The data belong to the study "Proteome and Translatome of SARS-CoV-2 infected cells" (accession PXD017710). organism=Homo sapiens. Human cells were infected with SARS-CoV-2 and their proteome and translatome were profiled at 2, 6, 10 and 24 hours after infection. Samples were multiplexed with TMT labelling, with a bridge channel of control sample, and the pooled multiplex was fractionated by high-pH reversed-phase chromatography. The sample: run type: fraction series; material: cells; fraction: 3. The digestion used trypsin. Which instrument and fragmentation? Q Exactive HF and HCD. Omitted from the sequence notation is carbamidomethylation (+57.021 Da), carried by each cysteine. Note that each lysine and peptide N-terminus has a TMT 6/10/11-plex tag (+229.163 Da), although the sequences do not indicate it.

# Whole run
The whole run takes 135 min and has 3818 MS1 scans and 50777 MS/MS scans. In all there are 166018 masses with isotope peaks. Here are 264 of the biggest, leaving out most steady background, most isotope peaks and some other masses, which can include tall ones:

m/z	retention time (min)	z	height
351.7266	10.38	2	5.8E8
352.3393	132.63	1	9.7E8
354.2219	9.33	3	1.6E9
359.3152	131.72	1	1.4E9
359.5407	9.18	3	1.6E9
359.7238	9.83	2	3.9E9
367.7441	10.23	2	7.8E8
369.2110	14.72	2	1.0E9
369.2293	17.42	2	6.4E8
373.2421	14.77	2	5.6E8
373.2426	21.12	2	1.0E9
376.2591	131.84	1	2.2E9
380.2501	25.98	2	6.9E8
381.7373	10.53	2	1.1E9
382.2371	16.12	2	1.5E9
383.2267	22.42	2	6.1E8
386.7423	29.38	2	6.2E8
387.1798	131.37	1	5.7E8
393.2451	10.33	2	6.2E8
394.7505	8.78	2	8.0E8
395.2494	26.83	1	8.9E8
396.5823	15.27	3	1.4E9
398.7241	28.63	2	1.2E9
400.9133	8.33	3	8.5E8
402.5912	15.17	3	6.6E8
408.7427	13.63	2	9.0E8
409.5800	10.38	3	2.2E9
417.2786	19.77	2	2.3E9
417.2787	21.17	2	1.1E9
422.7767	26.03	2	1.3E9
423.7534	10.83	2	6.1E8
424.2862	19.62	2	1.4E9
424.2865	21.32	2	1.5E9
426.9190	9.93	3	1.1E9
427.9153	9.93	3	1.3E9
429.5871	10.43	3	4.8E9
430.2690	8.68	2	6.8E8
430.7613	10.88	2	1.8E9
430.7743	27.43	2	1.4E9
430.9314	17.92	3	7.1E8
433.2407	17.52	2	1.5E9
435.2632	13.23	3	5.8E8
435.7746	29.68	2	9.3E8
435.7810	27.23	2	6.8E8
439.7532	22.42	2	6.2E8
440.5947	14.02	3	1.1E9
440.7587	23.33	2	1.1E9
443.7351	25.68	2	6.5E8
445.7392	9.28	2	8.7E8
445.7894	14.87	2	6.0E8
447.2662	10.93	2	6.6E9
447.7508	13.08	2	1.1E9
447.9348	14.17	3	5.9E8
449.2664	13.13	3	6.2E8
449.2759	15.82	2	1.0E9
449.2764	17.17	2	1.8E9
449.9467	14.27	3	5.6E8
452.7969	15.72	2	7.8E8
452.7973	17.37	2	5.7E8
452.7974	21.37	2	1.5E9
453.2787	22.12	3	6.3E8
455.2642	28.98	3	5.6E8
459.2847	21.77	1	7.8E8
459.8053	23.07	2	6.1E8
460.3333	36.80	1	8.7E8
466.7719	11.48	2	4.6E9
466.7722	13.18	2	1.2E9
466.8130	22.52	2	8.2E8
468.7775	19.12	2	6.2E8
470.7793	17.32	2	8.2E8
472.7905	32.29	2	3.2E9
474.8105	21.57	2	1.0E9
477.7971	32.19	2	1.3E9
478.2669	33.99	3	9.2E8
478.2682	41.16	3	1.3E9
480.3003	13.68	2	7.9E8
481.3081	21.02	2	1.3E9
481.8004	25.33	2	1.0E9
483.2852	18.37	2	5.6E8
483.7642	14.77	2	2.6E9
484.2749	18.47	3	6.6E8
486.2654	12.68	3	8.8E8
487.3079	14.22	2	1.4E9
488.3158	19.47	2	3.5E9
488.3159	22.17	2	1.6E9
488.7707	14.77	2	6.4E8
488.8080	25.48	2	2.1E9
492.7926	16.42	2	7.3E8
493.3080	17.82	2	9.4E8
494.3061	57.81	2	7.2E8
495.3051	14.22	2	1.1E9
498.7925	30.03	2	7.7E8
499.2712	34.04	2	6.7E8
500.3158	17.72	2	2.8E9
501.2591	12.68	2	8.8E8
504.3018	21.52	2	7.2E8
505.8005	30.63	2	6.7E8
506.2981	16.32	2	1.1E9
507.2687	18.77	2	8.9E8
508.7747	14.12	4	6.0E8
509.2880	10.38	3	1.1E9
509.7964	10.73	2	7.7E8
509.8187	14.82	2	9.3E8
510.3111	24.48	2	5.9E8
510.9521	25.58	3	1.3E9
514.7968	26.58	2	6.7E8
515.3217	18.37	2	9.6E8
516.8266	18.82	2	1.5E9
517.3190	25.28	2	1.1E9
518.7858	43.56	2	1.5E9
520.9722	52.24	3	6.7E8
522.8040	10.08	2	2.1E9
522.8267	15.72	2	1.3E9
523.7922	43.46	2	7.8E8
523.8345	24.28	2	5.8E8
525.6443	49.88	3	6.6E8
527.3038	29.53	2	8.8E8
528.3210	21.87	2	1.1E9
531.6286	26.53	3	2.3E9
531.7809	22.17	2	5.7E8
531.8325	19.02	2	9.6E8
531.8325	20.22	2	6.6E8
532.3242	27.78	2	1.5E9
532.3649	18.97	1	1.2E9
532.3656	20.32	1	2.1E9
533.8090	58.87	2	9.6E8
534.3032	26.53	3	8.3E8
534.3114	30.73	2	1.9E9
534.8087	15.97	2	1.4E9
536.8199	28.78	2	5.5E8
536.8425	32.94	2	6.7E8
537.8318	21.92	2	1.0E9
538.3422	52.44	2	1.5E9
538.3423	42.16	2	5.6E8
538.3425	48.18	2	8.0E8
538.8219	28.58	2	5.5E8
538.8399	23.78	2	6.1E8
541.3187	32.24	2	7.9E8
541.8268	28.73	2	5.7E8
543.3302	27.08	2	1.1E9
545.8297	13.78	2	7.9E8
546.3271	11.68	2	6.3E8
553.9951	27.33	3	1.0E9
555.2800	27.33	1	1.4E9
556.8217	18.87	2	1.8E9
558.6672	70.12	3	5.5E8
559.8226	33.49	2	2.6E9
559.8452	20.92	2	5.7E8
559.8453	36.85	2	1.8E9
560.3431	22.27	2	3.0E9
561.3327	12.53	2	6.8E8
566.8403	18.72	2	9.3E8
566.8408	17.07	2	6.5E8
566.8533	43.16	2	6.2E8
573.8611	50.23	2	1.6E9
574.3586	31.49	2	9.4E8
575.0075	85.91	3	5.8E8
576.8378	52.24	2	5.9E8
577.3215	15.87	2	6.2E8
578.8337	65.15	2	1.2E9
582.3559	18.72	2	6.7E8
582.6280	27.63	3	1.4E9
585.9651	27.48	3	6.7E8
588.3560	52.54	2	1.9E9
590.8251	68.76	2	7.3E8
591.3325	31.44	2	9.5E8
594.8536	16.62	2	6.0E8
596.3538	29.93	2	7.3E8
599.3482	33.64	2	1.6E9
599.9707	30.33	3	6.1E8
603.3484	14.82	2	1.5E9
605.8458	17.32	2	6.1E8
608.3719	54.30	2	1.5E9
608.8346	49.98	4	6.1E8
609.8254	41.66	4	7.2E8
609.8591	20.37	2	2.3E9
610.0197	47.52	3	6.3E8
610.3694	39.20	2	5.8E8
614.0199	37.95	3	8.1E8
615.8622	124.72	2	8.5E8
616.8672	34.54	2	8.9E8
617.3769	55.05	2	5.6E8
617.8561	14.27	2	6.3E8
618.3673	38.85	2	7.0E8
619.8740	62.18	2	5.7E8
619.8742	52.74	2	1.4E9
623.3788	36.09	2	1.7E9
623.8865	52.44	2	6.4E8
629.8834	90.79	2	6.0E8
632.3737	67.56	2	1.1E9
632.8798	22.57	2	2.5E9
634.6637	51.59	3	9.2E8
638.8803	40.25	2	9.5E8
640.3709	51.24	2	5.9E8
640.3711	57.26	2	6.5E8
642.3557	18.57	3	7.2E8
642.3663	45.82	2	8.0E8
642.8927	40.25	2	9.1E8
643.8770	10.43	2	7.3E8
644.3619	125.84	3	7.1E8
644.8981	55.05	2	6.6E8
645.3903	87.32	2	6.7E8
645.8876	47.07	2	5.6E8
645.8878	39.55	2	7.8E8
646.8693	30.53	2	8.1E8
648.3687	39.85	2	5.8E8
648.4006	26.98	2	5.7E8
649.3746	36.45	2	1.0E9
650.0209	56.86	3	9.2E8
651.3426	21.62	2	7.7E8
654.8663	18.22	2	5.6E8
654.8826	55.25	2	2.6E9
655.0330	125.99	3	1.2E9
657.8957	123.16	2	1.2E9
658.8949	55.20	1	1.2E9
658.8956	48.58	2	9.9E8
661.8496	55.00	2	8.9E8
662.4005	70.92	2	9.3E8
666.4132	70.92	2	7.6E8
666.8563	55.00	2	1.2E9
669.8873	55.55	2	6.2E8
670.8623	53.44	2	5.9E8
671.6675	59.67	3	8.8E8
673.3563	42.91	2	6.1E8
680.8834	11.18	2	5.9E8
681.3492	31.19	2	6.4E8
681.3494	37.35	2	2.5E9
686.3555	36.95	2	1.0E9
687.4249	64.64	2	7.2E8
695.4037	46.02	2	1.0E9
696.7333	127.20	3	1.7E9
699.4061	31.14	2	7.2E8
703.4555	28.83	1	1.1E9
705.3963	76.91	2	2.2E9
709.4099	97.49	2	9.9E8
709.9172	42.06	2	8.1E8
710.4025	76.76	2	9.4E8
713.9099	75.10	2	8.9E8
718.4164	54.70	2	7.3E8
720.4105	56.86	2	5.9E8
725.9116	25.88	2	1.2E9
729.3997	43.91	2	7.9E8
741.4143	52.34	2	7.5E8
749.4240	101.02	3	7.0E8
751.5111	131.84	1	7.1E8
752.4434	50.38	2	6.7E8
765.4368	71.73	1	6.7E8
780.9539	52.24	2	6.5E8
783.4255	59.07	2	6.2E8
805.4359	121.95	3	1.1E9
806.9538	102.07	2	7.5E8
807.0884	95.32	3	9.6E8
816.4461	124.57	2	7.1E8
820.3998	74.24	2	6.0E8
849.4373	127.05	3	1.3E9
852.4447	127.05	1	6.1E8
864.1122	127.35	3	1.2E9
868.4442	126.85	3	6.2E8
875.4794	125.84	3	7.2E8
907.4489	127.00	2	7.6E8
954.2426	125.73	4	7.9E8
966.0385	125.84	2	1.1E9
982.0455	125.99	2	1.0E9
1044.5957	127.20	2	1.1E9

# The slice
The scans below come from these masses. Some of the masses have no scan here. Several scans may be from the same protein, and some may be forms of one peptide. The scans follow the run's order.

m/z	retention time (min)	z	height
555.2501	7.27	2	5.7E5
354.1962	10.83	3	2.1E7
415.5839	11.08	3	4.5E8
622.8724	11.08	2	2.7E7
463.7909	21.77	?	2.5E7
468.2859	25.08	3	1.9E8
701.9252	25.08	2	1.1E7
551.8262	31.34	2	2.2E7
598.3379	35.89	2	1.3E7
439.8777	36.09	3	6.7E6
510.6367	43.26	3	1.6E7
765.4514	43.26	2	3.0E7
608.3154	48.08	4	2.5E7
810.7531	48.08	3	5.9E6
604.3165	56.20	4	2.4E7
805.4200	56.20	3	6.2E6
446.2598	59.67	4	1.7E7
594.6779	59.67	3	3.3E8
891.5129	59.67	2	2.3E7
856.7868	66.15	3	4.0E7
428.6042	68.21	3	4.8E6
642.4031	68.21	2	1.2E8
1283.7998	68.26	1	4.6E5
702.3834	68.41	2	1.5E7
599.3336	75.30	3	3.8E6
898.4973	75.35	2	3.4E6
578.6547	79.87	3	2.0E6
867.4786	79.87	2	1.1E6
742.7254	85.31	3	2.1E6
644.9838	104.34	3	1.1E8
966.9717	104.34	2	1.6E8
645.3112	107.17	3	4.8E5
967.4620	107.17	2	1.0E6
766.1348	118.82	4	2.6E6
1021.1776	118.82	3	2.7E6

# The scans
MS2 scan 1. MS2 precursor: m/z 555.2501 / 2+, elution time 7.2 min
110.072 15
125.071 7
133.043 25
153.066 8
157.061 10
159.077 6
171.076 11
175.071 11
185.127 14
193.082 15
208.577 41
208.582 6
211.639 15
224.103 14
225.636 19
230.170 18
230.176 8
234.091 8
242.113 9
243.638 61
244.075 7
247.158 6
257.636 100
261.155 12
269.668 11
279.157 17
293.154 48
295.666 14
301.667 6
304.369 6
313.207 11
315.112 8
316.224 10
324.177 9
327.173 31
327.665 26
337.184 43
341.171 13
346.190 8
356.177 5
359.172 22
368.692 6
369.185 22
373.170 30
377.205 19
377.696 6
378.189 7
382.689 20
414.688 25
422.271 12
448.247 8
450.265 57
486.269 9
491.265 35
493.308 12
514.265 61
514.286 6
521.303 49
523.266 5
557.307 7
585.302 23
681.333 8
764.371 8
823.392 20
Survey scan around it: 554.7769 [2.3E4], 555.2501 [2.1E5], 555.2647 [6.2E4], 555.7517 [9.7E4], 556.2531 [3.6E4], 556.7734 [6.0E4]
Assignment: M(+15.99)HACTASS
Assignment confidence: 98%
What each peak is:
y2+	193.08
b1+	377.21
b2+	514.27
b3+	585.30
b4++	373.17
y2-H2O+	175.07
b2-CH4SO+	450.27
b3-CH4SO+	521.30
b4-CH4SO+	681.33
b5-H2O++	414.69
a2+	486.27
a3+	557.31
imm. H	110.07
imm. C(cam)	133.04
whole tag	230.17

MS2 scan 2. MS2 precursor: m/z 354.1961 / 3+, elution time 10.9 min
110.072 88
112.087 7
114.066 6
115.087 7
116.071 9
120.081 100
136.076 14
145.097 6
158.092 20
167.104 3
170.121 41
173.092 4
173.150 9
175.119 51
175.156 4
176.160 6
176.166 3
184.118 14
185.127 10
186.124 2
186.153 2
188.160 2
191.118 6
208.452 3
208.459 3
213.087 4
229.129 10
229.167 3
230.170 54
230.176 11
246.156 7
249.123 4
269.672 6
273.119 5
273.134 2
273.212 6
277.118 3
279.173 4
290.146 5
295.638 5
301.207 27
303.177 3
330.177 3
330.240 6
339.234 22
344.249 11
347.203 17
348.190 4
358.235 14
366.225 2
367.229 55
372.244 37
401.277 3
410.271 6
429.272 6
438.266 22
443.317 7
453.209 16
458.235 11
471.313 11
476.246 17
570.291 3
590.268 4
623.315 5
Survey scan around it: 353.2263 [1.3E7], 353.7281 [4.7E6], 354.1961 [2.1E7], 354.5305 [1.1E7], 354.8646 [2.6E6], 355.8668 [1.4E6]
Assignment: HAFETAR
Assignment confidence: 99%
What each peak is:
y1+	175.12
y2+	246.16
y3+	347.20
y4+	476.25
y5+	623.32
b1+	367.23
b1++	184.12
b2+	438.27
y1-NH3+	158.09
y2-NH3+	229.13
y3-NH3+	330.18
y4-H2O+	458.24
a1+	339.23
a2+	410.27
prec-H2O+++	348.19
TA-CO internal	145.10
TA internal	173.09
FE-CO internal	249.12
FE internal	277.12
imm. H	110.07
imm. R-NH3	112.09
imm. F	120.08
whole tag	230.17

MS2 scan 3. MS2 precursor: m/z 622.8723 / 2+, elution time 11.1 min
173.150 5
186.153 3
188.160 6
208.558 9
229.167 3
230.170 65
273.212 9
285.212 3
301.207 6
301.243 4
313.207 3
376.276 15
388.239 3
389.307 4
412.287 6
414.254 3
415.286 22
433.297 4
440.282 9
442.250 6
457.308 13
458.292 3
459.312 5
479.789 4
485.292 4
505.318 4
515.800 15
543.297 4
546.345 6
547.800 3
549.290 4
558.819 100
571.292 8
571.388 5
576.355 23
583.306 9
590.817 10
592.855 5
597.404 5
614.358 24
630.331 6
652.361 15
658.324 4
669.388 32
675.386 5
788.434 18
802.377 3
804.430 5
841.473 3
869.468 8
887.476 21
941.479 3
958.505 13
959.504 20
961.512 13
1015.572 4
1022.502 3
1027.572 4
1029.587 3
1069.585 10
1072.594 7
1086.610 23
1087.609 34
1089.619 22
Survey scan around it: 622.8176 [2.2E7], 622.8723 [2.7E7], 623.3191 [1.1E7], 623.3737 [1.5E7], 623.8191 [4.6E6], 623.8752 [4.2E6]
Assignment: ARPDAEK
Assignment confidence: 99%
What each peak is:
y1+	376.28
y2+	505.32
y3+	576.36
y5+	788.43
b1+	301.21
b2+	457.31
b4+	669.39
b6+	869.47
b2-NH3+	440.28
b4-NH3+	652.36
a1+	273.21
a6+	841.47
prec-NH3++	614.36
whole tag	230.17

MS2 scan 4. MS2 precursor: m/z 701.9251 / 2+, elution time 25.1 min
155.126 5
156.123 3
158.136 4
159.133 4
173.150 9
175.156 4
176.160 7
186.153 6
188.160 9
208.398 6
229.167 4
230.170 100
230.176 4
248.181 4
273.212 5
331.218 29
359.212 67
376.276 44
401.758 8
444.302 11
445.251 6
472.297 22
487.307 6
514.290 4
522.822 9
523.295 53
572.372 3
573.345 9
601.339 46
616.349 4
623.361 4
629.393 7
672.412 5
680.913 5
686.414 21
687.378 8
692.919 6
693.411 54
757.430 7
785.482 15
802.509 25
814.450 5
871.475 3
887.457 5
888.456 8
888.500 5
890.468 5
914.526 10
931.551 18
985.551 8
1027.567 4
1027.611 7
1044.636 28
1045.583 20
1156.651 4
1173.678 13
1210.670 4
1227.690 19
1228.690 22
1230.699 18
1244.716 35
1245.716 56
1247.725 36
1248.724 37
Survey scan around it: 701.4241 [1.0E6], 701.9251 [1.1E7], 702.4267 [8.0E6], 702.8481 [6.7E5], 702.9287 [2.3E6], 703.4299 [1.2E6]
Assignment: EIEVGGGRK
Assignment confidence: 99%
What each peak is:
y1+	376.28
y6+	802.51
y6++	401.76
y7+	931.55
y8+	1044.64
y8++	522.82
b1+	359.21
b2+	472.30
b3+	601.34
b5+	757.43
b6+	814.45
b7+	871.48
b8+	1027.57
b8++	514.29
y3-NH3+	572.37
y4-NH3+	629.39
y5-NH3+	686.41
y6-NH3+	785.48
y7-NH3+	914.53
y8-NH3+	1027.61
a1+	331.22
a2+	444.30
a3+	573.35
prec-H2O++	692.92
prec-NH3++	693.41
whole tag	230.17

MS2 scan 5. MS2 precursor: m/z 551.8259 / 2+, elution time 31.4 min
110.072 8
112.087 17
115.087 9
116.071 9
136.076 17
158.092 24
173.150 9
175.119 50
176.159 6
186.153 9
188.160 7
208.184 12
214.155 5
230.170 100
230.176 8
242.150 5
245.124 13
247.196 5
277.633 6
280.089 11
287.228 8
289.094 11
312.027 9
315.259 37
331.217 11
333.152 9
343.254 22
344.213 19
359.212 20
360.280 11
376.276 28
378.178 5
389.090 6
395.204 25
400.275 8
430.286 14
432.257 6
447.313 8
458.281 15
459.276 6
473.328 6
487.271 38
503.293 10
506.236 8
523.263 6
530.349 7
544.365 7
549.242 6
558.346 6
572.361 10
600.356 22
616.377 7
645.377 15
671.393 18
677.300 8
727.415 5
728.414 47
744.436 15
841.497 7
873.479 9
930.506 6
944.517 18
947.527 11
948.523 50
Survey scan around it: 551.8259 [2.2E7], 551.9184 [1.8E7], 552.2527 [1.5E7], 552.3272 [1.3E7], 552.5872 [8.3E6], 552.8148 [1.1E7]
Assignment: EQIAGLSR
Assignment confidence: 99%
What each peak is:
y1+	175.12
y4+	432.26
y5+	503.29
y6+	616.38
y7+	744.44
b1+	359.21
b2+	487.27
b3+	600.36
b4+	671.39
b5+	728.41
b6+	841.50
y1-NH3+	158.09
y2-NH3+	245.12
y7-NH3+	727.42
a1+	331.22
a2+	459.28
a3+	572.36
IAG internal	242.15
imm. R-NH3	112.09
whole tag	230.17

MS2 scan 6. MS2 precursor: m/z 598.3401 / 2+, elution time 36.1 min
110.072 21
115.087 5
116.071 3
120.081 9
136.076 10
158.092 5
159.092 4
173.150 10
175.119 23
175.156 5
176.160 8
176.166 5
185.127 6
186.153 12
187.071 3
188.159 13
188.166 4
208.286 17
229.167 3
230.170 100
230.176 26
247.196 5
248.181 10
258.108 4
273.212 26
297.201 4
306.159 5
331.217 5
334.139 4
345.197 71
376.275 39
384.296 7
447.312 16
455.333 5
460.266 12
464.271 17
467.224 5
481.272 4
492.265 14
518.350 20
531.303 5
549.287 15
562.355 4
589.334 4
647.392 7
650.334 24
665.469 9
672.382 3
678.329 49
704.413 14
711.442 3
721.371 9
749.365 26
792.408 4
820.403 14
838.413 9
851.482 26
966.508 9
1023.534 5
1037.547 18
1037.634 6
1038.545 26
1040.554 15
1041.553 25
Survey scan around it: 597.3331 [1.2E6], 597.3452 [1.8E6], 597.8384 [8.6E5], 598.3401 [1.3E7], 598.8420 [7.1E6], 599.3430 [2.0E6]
Assignment: DFGEAAK
Assignment confidence: 99%
What each peak is:
y1+	376.28
y2+	447.31
y3+	518.35
y4+	647.39
y5+	704.41
y6+	851.48
b1+	345.20
b2+	492.27
b3+	549.29
b4+	678.33
b5+	749.37
b6+	820.40
a2+	464.27
a4+	650.33
a5+	721.37
a6+	792.41
prec-H2O++	589.33
GEA internal	258.11
FGE internal	334.14
imm. F	120.08
whole tag	230.17

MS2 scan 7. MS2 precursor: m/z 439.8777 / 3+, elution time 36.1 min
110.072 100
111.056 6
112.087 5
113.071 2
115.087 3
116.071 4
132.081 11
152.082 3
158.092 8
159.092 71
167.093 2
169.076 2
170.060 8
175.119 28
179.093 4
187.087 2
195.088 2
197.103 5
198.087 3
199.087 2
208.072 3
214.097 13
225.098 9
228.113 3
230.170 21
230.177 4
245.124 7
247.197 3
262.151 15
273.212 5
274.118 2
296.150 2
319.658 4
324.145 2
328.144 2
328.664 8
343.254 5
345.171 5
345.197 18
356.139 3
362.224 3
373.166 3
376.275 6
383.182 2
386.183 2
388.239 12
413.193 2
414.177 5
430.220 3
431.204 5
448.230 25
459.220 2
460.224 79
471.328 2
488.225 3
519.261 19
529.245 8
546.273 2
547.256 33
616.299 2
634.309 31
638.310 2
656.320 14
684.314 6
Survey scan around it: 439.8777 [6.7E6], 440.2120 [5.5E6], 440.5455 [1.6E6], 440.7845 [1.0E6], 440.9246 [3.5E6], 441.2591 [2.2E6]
Assignment: DDSHWWSR
Assignment confidence: 99%
What each peak is:
y1+	175.12
y2+	262.15
y3+	448.23
y4+	634.31
y5++	386.18
b1+	345.20
b2+	460.22
b3+	547.26
b4+	684.31
y1-NH3+	158.09
y2-NH3+	245.12
y3-H2O+	430.22
y3-NH3+	431.20
y4-H2O+	616.30
b3-H2O+	529.25
a3+	519.26
a4+	656.32
SH-CO internal	197.10
SH internal	225.10
WS internal	274.12
HW-CO internal	296.15
HW internal	324.15
WW-CO internal	345.17
WW internal	373.17
imm. H	110.07
imm. R-NH3	112.09
imm. W	159.09
whole tag	230.17

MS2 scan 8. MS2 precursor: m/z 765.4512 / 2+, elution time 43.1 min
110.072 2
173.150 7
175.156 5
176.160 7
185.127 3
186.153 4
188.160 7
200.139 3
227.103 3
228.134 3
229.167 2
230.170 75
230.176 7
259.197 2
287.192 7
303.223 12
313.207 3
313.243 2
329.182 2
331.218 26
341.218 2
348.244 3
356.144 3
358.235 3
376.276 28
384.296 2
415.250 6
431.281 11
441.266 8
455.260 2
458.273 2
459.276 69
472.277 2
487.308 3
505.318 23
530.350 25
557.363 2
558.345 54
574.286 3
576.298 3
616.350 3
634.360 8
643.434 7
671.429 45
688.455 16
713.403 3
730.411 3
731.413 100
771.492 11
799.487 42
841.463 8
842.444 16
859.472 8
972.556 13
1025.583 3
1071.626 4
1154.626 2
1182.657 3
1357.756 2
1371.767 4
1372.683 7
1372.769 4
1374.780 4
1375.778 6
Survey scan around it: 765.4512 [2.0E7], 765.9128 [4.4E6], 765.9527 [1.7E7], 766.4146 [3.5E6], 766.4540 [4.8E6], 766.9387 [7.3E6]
Assignment: TQVLQPEEK
Assignment confidence: 99%
What each peak is:
y1+	376.28
y2+	505.32
y3+	634.36
y4+	731.41
y5+	859.47
y6+	972.56
y7+	1071.63
b1+	331.22
b2+	459.28
b3+	558.35
b4+	671.43
b5+	799.49
b7+	1025.58
b8+	1154.63
y2-H2O+	487.31
y3-H2O+	616.35
y4-H2O+	713.40
y5-H2O+	841.46
y5-NH3+	842.44
y8-NH3+	1182.66
b2-H2O+	441.27
a1+	303.22
a2+	431.28
a3+	530.35
a4+	643.43
a5+	771.49
QV-CO internal	200.14
PE internal	227.10
QV internal	228.13
QVL internal	341.22
PEE internal	356.14
whole tag	230.17

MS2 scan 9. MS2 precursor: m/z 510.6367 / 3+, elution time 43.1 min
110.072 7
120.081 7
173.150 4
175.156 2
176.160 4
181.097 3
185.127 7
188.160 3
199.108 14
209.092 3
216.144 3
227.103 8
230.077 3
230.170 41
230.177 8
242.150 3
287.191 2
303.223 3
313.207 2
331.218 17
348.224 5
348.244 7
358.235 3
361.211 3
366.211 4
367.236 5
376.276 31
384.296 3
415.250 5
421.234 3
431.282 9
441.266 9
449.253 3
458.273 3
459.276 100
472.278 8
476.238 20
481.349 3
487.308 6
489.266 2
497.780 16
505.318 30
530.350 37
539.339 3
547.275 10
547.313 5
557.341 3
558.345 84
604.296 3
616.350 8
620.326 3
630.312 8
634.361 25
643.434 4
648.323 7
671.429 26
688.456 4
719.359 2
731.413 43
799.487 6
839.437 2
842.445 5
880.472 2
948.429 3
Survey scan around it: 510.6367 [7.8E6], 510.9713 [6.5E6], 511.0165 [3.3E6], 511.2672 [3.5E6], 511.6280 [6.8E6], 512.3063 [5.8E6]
The same neutral mass as scan 8, in a different charge state and at about the same time. Recurring here: that scan's b2+, b3+, b4+, b5+, y1+, y2+, y3+ and y4+.
Assignment: TQVLQPEEK
Assignment confidence: 99%
What each peak is:
y1+	376.28
y2+	505.32
y3+	634.36
y4+	731.41
y4++	366.21
b1+	331.22
b2+	459.28
b3+	558.35
b4+	671.43
b5+	799.49
y2-H2O+	487.31
y3-H2O+	616.35
y5-NH3+	842.45
y5-H2O++	421.23
b2-H2O+	441.27
a1+	303.22
a2+	431.28
a3+	530.35
a4+	643.43
PE-CO internal	199.11
PE-H2O internal	209.09
PE internal	227.10
LQ internal	242.15
whole tag	230.17

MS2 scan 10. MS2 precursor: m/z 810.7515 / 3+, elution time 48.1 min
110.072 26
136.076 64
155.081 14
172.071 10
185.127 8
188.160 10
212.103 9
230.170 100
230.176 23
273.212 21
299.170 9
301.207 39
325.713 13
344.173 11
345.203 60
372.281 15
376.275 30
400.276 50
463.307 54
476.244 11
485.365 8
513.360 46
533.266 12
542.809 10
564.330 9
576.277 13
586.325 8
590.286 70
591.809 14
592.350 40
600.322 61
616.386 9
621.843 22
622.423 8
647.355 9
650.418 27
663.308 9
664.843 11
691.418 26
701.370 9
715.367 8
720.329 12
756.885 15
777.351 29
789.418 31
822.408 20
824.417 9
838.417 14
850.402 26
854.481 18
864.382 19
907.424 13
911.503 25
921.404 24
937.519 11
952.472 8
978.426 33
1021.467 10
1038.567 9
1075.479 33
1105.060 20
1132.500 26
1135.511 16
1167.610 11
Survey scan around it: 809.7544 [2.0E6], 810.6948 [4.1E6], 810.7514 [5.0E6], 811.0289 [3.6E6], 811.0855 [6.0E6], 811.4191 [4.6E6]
Assignment: AVIHYRDDETM(+15.99)YVESK
Assignment confidence: 99%
What each peak is:
y1+	376.28
y2+	463.31
y3+	592.35
y4+	691.42
y5+	854.48
b1+	301.21
b2+	400.28
b3+	513.36
b4+	650.42
b4++	325.71
b7++	542.81
b8++	600.32
b9++	664.84
b10++	715.37
y6-CH4SO+	937.52
y7-CH4SO+	1038.57
y8-CH4SO+	1167.61
b8-NH3++	591.81
a1+	273.21
a2+	372.28
a3+	485.37
a4+	622.42
prec-CH4SO+++	789.42
imm. H	110.07
imm. Y	136.08
whole tag	230.17

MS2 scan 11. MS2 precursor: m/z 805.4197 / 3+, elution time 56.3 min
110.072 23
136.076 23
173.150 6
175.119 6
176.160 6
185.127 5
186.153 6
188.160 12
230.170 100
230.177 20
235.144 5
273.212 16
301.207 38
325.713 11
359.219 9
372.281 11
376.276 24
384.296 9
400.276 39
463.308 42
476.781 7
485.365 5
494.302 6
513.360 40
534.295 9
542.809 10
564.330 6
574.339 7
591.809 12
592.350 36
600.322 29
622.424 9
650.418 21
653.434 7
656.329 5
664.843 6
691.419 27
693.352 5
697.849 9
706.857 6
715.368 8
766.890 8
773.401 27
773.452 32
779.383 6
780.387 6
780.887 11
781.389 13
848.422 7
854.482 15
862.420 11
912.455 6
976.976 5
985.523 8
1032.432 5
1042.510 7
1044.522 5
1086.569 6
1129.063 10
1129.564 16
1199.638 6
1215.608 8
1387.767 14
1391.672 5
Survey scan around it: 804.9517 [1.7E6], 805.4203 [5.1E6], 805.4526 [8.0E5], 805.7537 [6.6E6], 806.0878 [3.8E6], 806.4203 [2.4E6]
Against scan 10, the neutral mass is about 16.00 Da lighter. Recurring here: scan 10's b8++, b9++, b10++, y1+, y2+, y3+, y4+ and y5+.
Assignment: AVIHYRDDETMYVESK
Assignment confidence: 99%
What each peak is:
y1+	376.28
y2+	463.31
y3+	592.35
y4+	691.42
y5+	854.48
y6+	985.52
y7+	1086.57
y8+	1215.61
b1+	301.21
b2+	400.28
b3+	513.36
b4+	650.42
b4++	325.71
b7++	542.81
b8+	1199.64
b8++	600.32
b9++	664.84
b10++	715.37
b11++	780.89
b12++	862.42
y3-H2O+	574.34
b6-NH3++	476.78
b7-NH3++	534.30
b8-NH3++	591.81
b9-NH3++	656.33
b10-NH3++	706.86
a1+	273.21
a2+	372.28
a3+	485.37
a4+	622.42
imm. H	110.07
imm. Y	136.08
whole tag	230.17
b11++ isotope	781.39

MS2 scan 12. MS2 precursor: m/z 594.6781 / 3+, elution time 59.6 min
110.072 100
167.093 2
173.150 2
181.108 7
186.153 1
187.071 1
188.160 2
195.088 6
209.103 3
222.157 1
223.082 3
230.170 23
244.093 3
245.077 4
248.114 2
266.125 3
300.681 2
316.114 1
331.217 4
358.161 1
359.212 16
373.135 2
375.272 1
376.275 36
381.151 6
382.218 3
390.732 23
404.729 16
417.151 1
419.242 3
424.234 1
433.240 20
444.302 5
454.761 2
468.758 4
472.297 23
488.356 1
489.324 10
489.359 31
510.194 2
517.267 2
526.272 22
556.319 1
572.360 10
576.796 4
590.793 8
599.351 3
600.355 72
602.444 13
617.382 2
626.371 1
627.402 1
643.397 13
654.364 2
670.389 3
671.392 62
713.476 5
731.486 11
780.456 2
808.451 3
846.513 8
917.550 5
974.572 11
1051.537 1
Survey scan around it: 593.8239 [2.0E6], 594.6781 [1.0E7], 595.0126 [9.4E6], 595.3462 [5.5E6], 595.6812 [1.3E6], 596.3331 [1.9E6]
Assignment: ELQAHGADELLK
Assignment confidence: 99%
What each peak is:
y1+	376.28
y2+	489.36
y3+	602.44
y4+	731.49
y5+	846.51
y6+	917.55
y7+	974.57
y8++	556.32
b1+	359.21
b2+	472.30
b3+	600.36
b4+	671.39
b5+	808.45
b5++	404.73
b6++	433.24
b7++	468.76
b8+	1051.54
b8++	526.27
b9++	590.79
y4-H2O+	713.48
b4-NH3+	654.36
b6-H2O++	424.23
b8-H2O++	517.27
a1+	331.22
a2+	444.30
a3+	572.36
a4+	643.40
a5+	780.46
HG-CO internal	167.09
AH-CO internal	181.11
AD internal	187.07
HG internal	195.09
AH internal	209.10
GAD internal	244.09
DE internal	245.08
AHG internal	266.13
ADE internal	316.11
DEL internal	358.16
GADE internal	373.14
HGAD internal	381.15
imm. H	110.07
whole tag	230.17

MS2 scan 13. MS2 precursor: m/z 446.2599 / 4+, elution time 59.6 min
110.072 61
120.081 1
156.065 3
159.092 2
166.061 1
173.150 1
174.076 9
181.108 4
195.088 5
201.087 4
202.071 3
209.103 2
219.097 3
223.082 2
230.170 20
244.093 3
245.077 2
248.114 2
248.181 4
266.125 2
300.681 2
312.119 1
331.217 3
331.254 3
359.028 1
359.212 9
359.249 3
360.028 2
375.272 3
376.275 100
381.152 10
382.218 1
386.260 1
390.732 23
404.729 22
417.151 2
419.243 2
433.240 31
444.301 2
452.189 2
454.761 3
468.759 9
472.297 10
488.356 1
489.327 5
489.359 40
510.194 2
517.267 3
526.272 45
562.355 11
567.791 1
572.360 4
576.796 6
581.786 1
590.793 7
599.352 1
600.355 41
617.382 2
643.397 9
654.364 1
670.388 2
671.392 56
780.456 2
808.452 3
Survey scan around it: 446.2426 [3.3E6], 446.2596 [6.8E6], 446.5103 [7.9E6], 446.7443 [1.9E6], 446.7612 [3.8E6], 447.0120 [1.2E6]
The same neutral mass as scan 12, in a different charge state and at about the same time. Shared peaks include that scan's b5+, b5++, b6++, b7++, b8++, b9++, y1+ and y2+.
Assignment: ELQAHGADELLK
Assignment confidence: 99%
What each peak is:
y1+	376.28
y2+	489.36
b1+	359.21
b2+	472.30
b3+	600.36
b4+	671.39
b5+	808.45
b5++	404.73
b6++	433.24
b7++	468.76
b8++	526.27
b9++	590.79
y1-NH3+	359.25
b4-NH3+	654.36
b8-H2O++	517.27
b9-H2O++	581.79
a1+	331.22
a2+	444.30
a3+	572.36
a4+	643.40
a5+	780.46
AH-CO internal	181.11
HG internal	195.09
AH internal	209.10
GAD internal	244.09
DE internal	245.08
AHG internal	266.13
HGAD internal	381.15
imm. H	110.07
whole tag	230.17

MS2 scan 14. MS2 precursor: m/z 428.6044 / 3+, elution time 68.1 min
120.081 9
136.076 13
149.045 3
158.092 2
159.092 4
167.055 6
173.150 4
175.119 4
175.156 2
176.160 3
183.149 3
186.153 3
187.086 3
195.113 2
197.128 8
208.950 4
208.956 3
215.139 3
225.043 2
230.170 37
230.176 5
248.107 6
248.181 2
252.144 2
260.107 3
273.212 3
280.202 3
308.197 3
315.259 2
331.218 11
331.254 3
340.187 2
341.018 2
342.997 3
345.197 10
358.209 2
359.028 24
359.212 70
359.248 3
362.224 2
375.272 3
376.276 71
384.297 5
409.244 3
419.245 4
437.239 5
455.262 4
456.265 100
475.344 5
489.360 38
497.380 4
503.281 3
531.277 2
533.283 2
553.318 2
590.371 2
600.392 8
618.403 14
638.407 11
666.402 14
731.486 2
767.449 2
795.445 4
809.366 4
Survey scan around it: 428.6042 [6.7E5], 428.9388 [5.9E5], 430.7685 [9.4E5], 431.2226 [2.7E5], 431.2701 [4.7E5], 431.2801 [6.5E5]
Assignment: EPPLELK
Assignment confidence: 99%
What each peak is:
y1+	376.28
y2+	489.36
y3+	618.40
y4+	731.49
b1+	359.21
b2+	456.27
b3+	553.32
b4+	666.40
b5+	795.45
y1-NH3+	359.25
y3-H2O+	600.39
a1+	331.22
a4+	638.41
a5+	767.45
PP internal	195.11
PPL internal	308.20
PLE internal	340.19
PPLE internal	437.24
whole tag	230.17

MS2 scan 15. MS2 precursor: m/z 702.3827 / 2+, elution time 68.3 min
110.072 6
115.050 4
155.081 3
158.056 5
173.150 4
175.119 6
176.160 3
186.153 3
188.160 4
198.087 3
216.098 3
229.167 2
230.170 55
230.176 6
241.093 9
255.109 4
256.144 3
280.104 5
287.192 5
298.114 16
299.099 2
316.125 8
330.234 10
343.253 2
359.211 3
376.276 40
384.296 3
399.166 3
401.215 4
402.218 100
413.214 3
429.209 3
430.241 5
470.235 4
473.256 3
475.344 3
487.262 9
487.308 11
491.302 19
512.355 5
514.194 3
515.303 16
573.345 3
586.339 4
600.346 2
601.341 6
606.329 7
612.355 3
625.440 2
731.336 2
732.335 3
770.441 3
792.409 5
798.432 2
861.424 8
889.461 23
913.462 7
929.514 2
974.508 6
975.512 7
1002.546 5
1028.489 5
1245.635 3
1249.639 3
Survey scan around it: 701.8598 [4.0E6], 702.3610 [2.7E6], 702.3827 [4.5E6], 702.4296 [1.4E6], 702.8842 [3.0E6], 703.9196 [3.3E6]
Assignment: GDIPWDDK
Assignment confidence: 99%
What each peak is:
y1+	376.28
y2+	491.30
y3+	606.33
y4+	792.41
y5+	889.46
y6+	1002.55
b1+	287.19
b2+	402.22
b3+	515.30
b4+	612.36
b5+	798.43
b6+	913.46
b7+	1028.49
a3+	487.31
a5+	770.44
PWD internal	399.17
PWDD internal	514.19
whole tag	230.17

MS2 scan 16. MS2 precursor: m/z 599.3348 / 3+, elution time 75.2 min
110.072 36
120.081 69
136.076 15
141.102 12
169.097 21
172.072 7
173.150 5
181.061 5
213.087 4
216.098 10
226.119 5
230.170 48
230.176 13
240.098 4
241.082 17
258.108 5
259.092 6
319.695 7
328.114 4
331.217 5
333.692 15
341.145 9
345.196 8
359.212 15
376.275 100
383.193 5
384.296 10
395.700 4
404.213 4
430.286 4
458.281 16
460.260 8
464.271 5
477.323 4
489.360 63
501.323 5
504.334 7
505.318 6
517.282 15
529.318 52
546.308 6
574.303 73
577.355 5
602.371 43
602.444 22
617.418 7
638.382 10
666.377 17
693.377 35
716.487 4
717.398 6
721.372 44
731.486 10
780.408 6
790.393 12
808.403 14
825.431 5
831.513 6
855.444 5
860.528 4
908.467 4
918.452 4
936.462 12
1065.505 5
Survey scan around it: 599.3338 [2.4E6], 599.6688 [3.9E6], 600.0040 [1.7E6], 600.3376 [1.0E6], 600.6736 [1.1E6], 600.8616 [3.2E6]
Assignment: ETGGFSQEELLK
Assignment confidence: 99%
What each peak is:
y1+	376.28
y2+	489.36
y3+	602.44
y4+	731.49
y5+	860.53
b1+	359.21
b2+	460.26
b3+	517.28
b4+	574.30
b5+	721.37
b6+	808.40
b7+	936.46
b8+	1065.51
b6-H2O+	790.39
b7-H2O+	918.45
a1+	331.22
a4+	546.31
a5+	693.38
a6+	780.41
a7+	908.47
SQ internal	216.10
QE-H2O internal	240.10
EE-H2O internal	241.08
QE internal	258.11
EE internal	259.09
imm. F	120.08
whole tag	230.17

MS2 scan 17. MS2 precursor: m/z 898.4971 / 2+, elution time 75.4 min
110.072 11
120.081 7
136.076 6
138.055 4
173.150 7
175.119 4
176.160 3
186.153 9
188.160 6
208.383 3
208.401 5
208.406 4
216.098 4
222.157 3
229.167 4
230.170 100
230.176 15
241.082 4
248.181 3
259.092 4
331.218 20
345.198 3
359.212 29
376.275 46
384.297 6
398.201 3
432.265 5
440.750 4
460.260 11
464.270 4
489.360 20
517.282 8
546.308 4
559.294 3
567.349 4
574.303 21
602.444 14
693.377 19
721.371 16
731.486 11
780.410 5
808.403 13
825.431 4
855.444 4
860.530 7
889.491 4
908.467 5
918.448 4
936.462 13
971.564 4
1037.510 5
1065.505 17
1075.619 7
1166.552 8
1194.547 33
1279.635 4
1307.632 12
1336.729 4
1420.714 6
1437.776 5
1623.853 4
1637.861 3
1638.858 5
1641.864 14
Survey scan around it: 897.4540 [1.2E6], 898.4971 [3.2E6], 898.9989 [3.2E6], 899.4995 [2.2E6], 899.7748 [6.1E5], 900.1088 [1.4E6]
The same neutral mass as scan 16, at another charge and at about the same time. Shared peaks include scan 16's b6+, b7+, b8+, y1+, y2+, y3+, y4+ and y5+.
Assignment: ETGGFSQEELLK
Assignment confidence: 99%
What each peak is:
y1+	376.28
y2+	489.36
y3+	602.44
y4+	731.49
y5+	860.53
y7+	1075.62
y10+	1336.73
y11+	1437.78
b1+	359.21
b2+	460.26
b3+	517.28
b4+	574.30
b5+	721.37
b6+	808.40
b7+	936.46
b8+	1065.51
b9+	1194.55
b10+	1307.63
b11+	1420.71
y6-NH3+	971.56
b7-H2O+	918.45
a1+	331.22
a2+	432.27
a4+	546.31
a5+	693.38
a6+	780.41
a7+	908.47
a8+	1037.51
a9+	1166.55
a10+	1279.64
prec-H2O++	889.49
SQ internal	216.10
EE-H2O internal	241.08
EE internal	259.09
imm. F	120.08
whole tag	230.17

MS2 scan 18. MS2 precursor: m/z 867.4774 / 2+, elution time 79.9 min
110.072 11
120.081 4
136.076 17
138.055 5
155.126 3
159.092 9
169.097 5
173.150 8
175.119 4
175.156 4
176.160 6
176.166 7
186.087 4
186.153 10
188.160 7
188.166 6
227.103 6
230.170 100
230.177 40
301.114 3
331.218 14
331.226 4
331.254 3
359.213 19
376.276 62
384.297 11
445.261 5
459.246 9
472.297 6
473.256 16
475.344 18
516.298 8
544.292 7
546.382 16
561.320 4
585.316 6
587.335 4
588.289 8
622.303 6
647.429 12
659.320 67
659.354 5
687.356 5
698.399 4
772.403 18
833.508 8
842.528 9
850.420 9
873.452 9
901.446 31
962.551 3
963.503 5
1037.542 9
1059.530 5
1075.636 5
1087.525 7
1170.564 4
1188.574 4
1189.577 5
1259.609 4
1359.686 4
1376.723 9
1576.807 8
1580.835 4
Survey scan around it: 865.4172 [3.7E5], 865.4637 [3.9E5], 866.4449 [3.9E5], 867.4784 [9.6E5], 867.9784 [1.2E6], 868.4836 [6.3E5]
Assignment: ENADLEWTAVK
Assignment confidence: 99%
What each peak is:
y1+	376.28
y2+	475.34
y3+	546.38
y4+	647.43
y5+	833.51
y6+	962.55
y7+	1075.64
b1+	359.21
b2+	473.26
b3+	544.29
b4+	659.32
b5+	772.40
b6+	901.45
b7+	1087.53
b8+	1188.57
b9+	1259.61
b8-H2O+	1170.56
a1+	331.22
a2+	445.26
a3+	516.30
a6+	873.45
a7+	1059.53
NA internal	186.09
NAD internal	301.11
imm. W	159.09
whole tag	230.17
b8+ isotope	1189.58

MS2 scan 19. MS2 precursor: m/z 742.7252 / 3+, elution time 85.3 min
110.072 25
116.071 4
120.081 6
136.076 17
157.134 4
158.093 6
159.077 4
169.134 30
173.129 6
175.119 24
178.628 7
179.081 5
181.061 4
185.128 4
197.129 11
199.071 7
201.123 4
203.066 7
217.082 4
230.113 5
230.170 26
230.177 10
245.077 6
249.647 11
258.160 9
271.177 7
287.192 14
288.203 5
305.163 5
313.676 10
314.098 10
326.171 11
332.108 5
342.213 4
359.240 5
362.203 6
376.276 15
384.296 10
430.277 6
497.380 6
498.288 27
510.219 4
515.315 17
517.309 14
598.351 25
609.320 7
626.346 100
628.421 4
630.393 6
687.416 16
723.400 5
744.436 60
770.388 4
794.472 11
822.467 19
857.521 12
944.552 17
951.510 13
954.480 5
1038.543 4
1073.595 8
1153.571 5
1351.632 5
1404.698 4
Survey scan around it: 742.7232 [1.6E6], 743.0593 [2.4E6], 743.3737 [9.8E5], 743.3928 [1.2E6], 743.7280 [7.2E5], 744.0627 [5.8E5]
Assignment: GPNQPVESDESLGGLSAALR
Assignment confidence: 99%
What each peak is:
y1+	175.12
y2+	288.20
y3+	359.24
y4+	430.28
y5+	517.31
y6+	630.39
y7+	687.42
y8+	744.44
y9+	857.52
y10+	944.55
y11+	1073.60
y14+	1404.70
b1+	287.19
b3+	498.29
b4+	626.35
b5+	723.40
b6+	822.47
b7+	951.51
b8+	1038.54
b9+	1153.57
y1-NH3+	158.09
y2-NH3+	271.18
y3-NH3+	342.21
b4-NH3+	609.32
b11-H2O+	1351.63
a4+	598.35
a6+	794.47
AL-CO internal	157.13
SA internal	159.08
PV-CO internal	169.13
SL-CO internal	173.13
AL internal	185.13
PV internal	197.13
ES-H2O internal	199.07
SL internal	201.12
SD internal	203.07
ES internal	217.08
SAA internal	230.11
DE internal	245.08
ESD-H2O internal	314.10
PVE internal	326.17
ESD internal	332.11
whole tag	230.17

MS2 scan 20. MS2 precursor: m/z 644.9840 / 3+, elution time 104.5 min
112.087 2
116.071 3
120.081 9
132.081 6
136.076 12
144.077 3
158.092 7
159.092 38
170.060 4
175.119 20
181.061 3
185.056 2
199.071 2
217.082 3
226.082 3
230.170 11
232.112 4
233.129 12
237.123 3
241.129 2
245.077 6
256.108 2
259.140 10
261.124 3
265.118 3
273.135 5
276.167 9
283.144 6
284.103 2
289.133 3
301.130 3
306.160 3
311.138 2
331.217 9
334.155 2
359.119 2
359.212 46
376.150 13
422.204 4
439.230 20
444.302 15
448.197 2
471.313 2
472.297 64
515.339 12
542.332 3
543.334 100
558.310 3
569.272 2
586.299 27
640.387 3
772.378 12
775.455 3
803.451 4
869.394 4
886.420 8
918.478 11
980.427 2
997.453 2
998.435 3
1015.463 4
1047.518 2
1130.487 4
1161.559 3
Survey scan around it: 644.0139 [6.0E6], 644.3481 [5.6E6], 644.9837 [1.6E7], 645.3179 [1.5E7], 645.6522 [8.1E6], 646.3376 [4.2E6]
Assignment: ELAPYDENWFYTR
Assignment confidence: 99%
What each peak is:
y1+	175.12
y2+	276.17
y3+	439.23
y4+	586.30
y5+	772.38
y6+	886.42
y7+	1015.46
y8+	1130.49
b1+	359.21
b2+	472.30
b3+	543.33
b4+	640.39
b5+	803.45
b6+	918.48
b7+	1047.52
b8+	1161.56
y1-NH3+	158.09
y2-NH3+	259.14
y3-NH3+	422.20
y4-NH3+	569.27
y6-NH3+	869.39
y7-H2O+	997.45
y7-NH3+	998.44
a1+	331.22
a2+	444.30
a3+	515.34
a5+	775.46
DE-CO internal	217.08
PY-CO internal	233.13
YT-CO internal	237.12
DE internal	245.08
PY internal	261.12
YT internal	265.12
NW-CO internal	273.14
FY-CO internal	283.14
NW internal	301.13
WF-CO internal	306.16
FY internal	311.14
WF internal	334.16
DEN internal	359.12
PYD internal	376.15
NWF internal	448.20
imm. R-NH3	112.09
imm. F	120.08
imm. Y	136.08
imm. W	159.09
whole tag	230.17

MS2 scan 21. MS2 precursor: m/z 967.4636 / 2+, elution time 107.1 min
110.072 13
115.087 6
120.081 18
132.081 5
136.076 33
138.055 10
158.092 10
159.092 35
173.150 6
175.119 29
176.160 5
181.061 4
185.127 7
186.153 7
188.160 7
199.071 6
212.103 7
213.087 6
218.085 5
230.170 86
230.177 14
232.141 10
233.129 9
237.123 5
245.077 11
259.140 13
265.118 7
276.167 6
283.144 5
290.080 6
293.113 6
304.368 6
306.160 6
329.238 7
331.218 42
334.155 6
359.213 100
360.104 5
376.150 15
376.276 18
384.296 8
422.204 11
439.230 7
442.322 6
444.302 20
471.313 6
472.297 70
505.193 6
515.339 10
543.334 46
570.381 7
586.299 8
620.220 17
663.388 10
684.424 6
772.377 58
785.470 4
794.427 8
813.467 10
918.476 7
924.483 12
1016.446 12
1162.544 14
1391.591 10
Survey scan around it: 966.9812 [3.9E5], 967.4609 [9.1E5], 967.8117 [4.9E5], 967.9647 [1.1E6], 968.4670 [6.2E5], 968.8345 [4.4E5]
Relative to scan 20, the neutral mass is about 0.98 Da heavier. Recurring here: that scan's b2+, b3+, b6+, y1+, y2+, y3+, y4+ and y5+. Moved by the same mass: scan 20's b8+ to 1162.54, y7+ to 1016.45.
Assignment: ELAPYDEN(+0.98)WFYTR
Assignment confidence: 99%
What each peak is:
y1+	175.12
y2+	276.17
y3+	439.23
y4+	586.30
y5+	772.38
y7+	1016.45
y10+	1391.59
b1+	359.21
b2+	472.30
b3+	543.33
b6+	918.48
b8+	1162.54
y1-NH3+	158.09
y2-NH3+	259.14
y3-NH3+	422.20
a1+	331.22
a2+	444.30
a3+	515.34
LA internal	185.13
YT-CO internal	237.12
DE internal	245.08
YT internal	265.12
WF-CO internal	306.16
WF internal	334.16
DEN(+0.98) internal	360.10
PYD internal	376.15
PYDE internal	505.19
PYDEN(+0.98) internal	620.22
imm. F	120.08
imm. Y	136.08
imm. W	159.09
whole tag	230.17

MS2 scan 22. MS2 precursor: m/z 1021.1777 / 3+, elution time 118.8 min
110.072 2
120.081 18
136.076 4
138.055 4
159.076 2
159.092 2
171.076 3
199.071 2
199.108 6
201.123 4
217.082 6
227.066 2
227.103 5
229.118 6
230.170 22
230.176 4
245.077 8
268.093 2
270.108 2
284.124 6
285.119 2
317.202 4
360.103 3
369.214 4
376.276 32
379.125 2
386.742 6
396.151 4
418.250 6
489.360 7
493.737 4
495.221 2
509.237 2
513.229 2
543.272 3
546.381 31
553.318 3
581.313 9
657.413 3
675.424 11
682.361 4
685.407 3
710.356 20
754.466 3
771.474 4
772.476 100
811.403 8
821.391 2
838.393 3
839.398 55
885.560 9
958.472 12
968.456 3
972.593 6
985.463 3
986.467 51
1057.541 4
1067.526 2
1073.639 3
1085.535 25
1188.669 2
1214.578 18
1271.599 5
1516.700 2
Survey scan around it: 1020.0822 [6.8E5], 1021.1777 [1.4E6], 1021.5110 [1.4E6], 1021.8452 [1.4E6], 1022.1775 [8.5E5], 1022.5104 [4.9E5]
Assignment: STYEEFVEGTGSLDEDTSLPEGLK
Assignment confidence: 99%
What each peak is:
y1+	376.28
y2+	489.36
y3+	546.38
y4+	675.42
y5+	772.48
y5++	386.74
y6+	885.56
y7+	972.59
y8+	1073.64
y9+	1188.67
b1+	317.20
b2+	418.25
b3+	581.31
b4+	710.36
b5+	839.40
b6+	986.47
b7+	1085.54
b8+	1214.58
b9+	1271.60
b12+	1516.70
y4-H2O+	657.41
y5-H2O+	754.47
b5-H2O+	821.39
b6-H2O+	968.46
b7-H2O+	1067.53
a3+	553.32
a4+	682.36
a5+	811.40
a6+	958.47
a7+	1057.54
GT internal	159.08
DT-H2O internal	199.07
PE-CO internal	199.11
SL internal	201.12
DT internal	217.08
DE-H2O internal	227.07
PE internal	227.10
VE internal	229.12
DE internal	245.08
PEG internal	284.12
DED internal	360.10
imm. F	120.08
imm. Y	136.08
whole tag	230.17

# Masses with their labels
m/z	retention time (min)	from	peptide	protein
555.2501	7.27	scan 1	M(+15.99)HACTASS	NEK7
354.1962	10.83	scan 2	HAFETAR	PPP1R10
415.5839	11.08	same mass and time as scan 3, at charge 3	ARPDAEK	ARPC2
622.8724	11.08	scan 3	ARPDAEK	ARPC2
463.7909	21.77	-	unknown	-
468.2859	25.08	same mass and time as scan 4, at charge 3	EIEVGGGRK	RPS7
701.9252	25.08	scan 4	EIEVGGGRK	RPS7
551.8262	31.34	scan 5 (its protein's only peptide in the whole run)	EQIAGLSR	DAG1 (rests on one peptide)
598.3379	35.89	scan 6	DFGEAAK	PPP1R10 (or a close relative)
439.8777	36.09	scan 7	DDSHWWSR	AFG3L2
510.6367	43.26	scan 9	TQVLQPEEK	AFG3L2
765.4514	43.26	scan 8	TQVLQPEEK	AFG3L2
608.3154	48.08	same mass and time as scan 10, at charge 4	AVIHYRDDETM(+15.99)YVESK	ARPC2
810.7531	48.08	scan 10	AVIHYRDDETM(+15.99)YVESK	ARPC2
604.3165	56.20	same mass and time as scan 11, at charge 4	AVIHYRDDETMYVESK	ARPC2
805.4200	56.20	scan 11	AVIHYRDDETMYVESK	ARPC2
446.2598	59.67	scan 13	ELQAHGADELLK	ARPC2
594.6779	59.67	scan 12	ELQAHGADELLK	ARPC2
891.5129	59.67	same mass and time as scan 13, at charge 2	ELQAHGADELLK	ARPC2
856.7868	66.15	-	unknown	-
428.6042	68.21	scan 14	EPPLELK	ARPC2
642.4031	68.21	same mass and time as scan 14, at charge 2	EPPLELK	ARPC2
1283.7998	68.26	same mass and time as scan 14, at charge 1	EPPLELK	ARPC2
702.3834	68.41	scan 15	GDIPWDDK	AFG3L2
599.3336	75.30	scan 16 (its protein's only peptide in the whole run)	ETGGFSQEELLK	RRP1B (rests on one peptide)
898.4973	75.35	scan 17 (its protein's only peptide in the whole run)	ETGGFSQEELLK	RRP1B (rests on one peptide)
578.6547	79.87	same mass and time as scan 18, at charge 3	ENADLEWTAVK	IRAK1
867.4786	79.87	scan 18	ENADLEWTAVK	IRAK1
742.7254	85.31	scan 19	GPNQPVESDESLGGLSAALR	IRAK1
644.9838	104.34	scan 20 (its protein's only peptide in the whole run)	ELAPYDENWFYTR	RPS19 (rests on one peptide)
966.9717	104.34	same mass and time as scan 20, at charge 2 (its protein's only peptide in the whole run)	ELAPYDENWFYTR	RPS19 (rests on one peptide)
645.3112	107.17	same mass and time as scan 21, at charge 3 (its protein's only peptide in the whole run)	ELAPYDEN(+0.98)WFYTR	RPS19 (rests on one peptide)
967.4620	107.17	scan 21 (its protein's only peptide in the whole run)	ELAPYDEN(+0.98)WFYTR	RPS19 (rests on one peptide)
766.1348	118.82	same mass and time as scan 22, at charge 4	STYEEFVEGTGSLDEDTSLPEGLK	AFG3L2
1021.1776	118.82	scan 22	STYEEFVEGTGSLDEDTSLPEGLK	AFG3L2

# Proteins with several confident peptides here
- Scans 2 and 6: 2 peptides of Serine/threonine-protein phosphatase 1 regulatory subunit 10 (PPP1R10, Q96QC0). These scans cover residues 428-434 and 442-448 of its 940 residues. 1 of the peptides could also come from a close relative.
- Scans 3, 10, 11, 12, 13 and 14: 4 peptides of Actin-related protein 2/3 complex subunit 2 (ARPC2, O15144). These scans cover residues 66-77, 142-157, 204-210 and 280-286 of its 300 residues.
- Scans 7, 8, 9, 15 and 22: 4 peptides of Mitochondrial inner membrane m-AAA protease component AFG3L2 (AFG3L2, Q9Y4W6). These scans cover residues 123-130, 134-141, 560-568 and 754-777 of its 797 residues.
- Scans 18 and 19: 2 peptides of Interleukin-1 receptor-associated kinase 1 (IRAK1, P51617). These scans cover residues 243-253 and 581-600 of its 712 residues.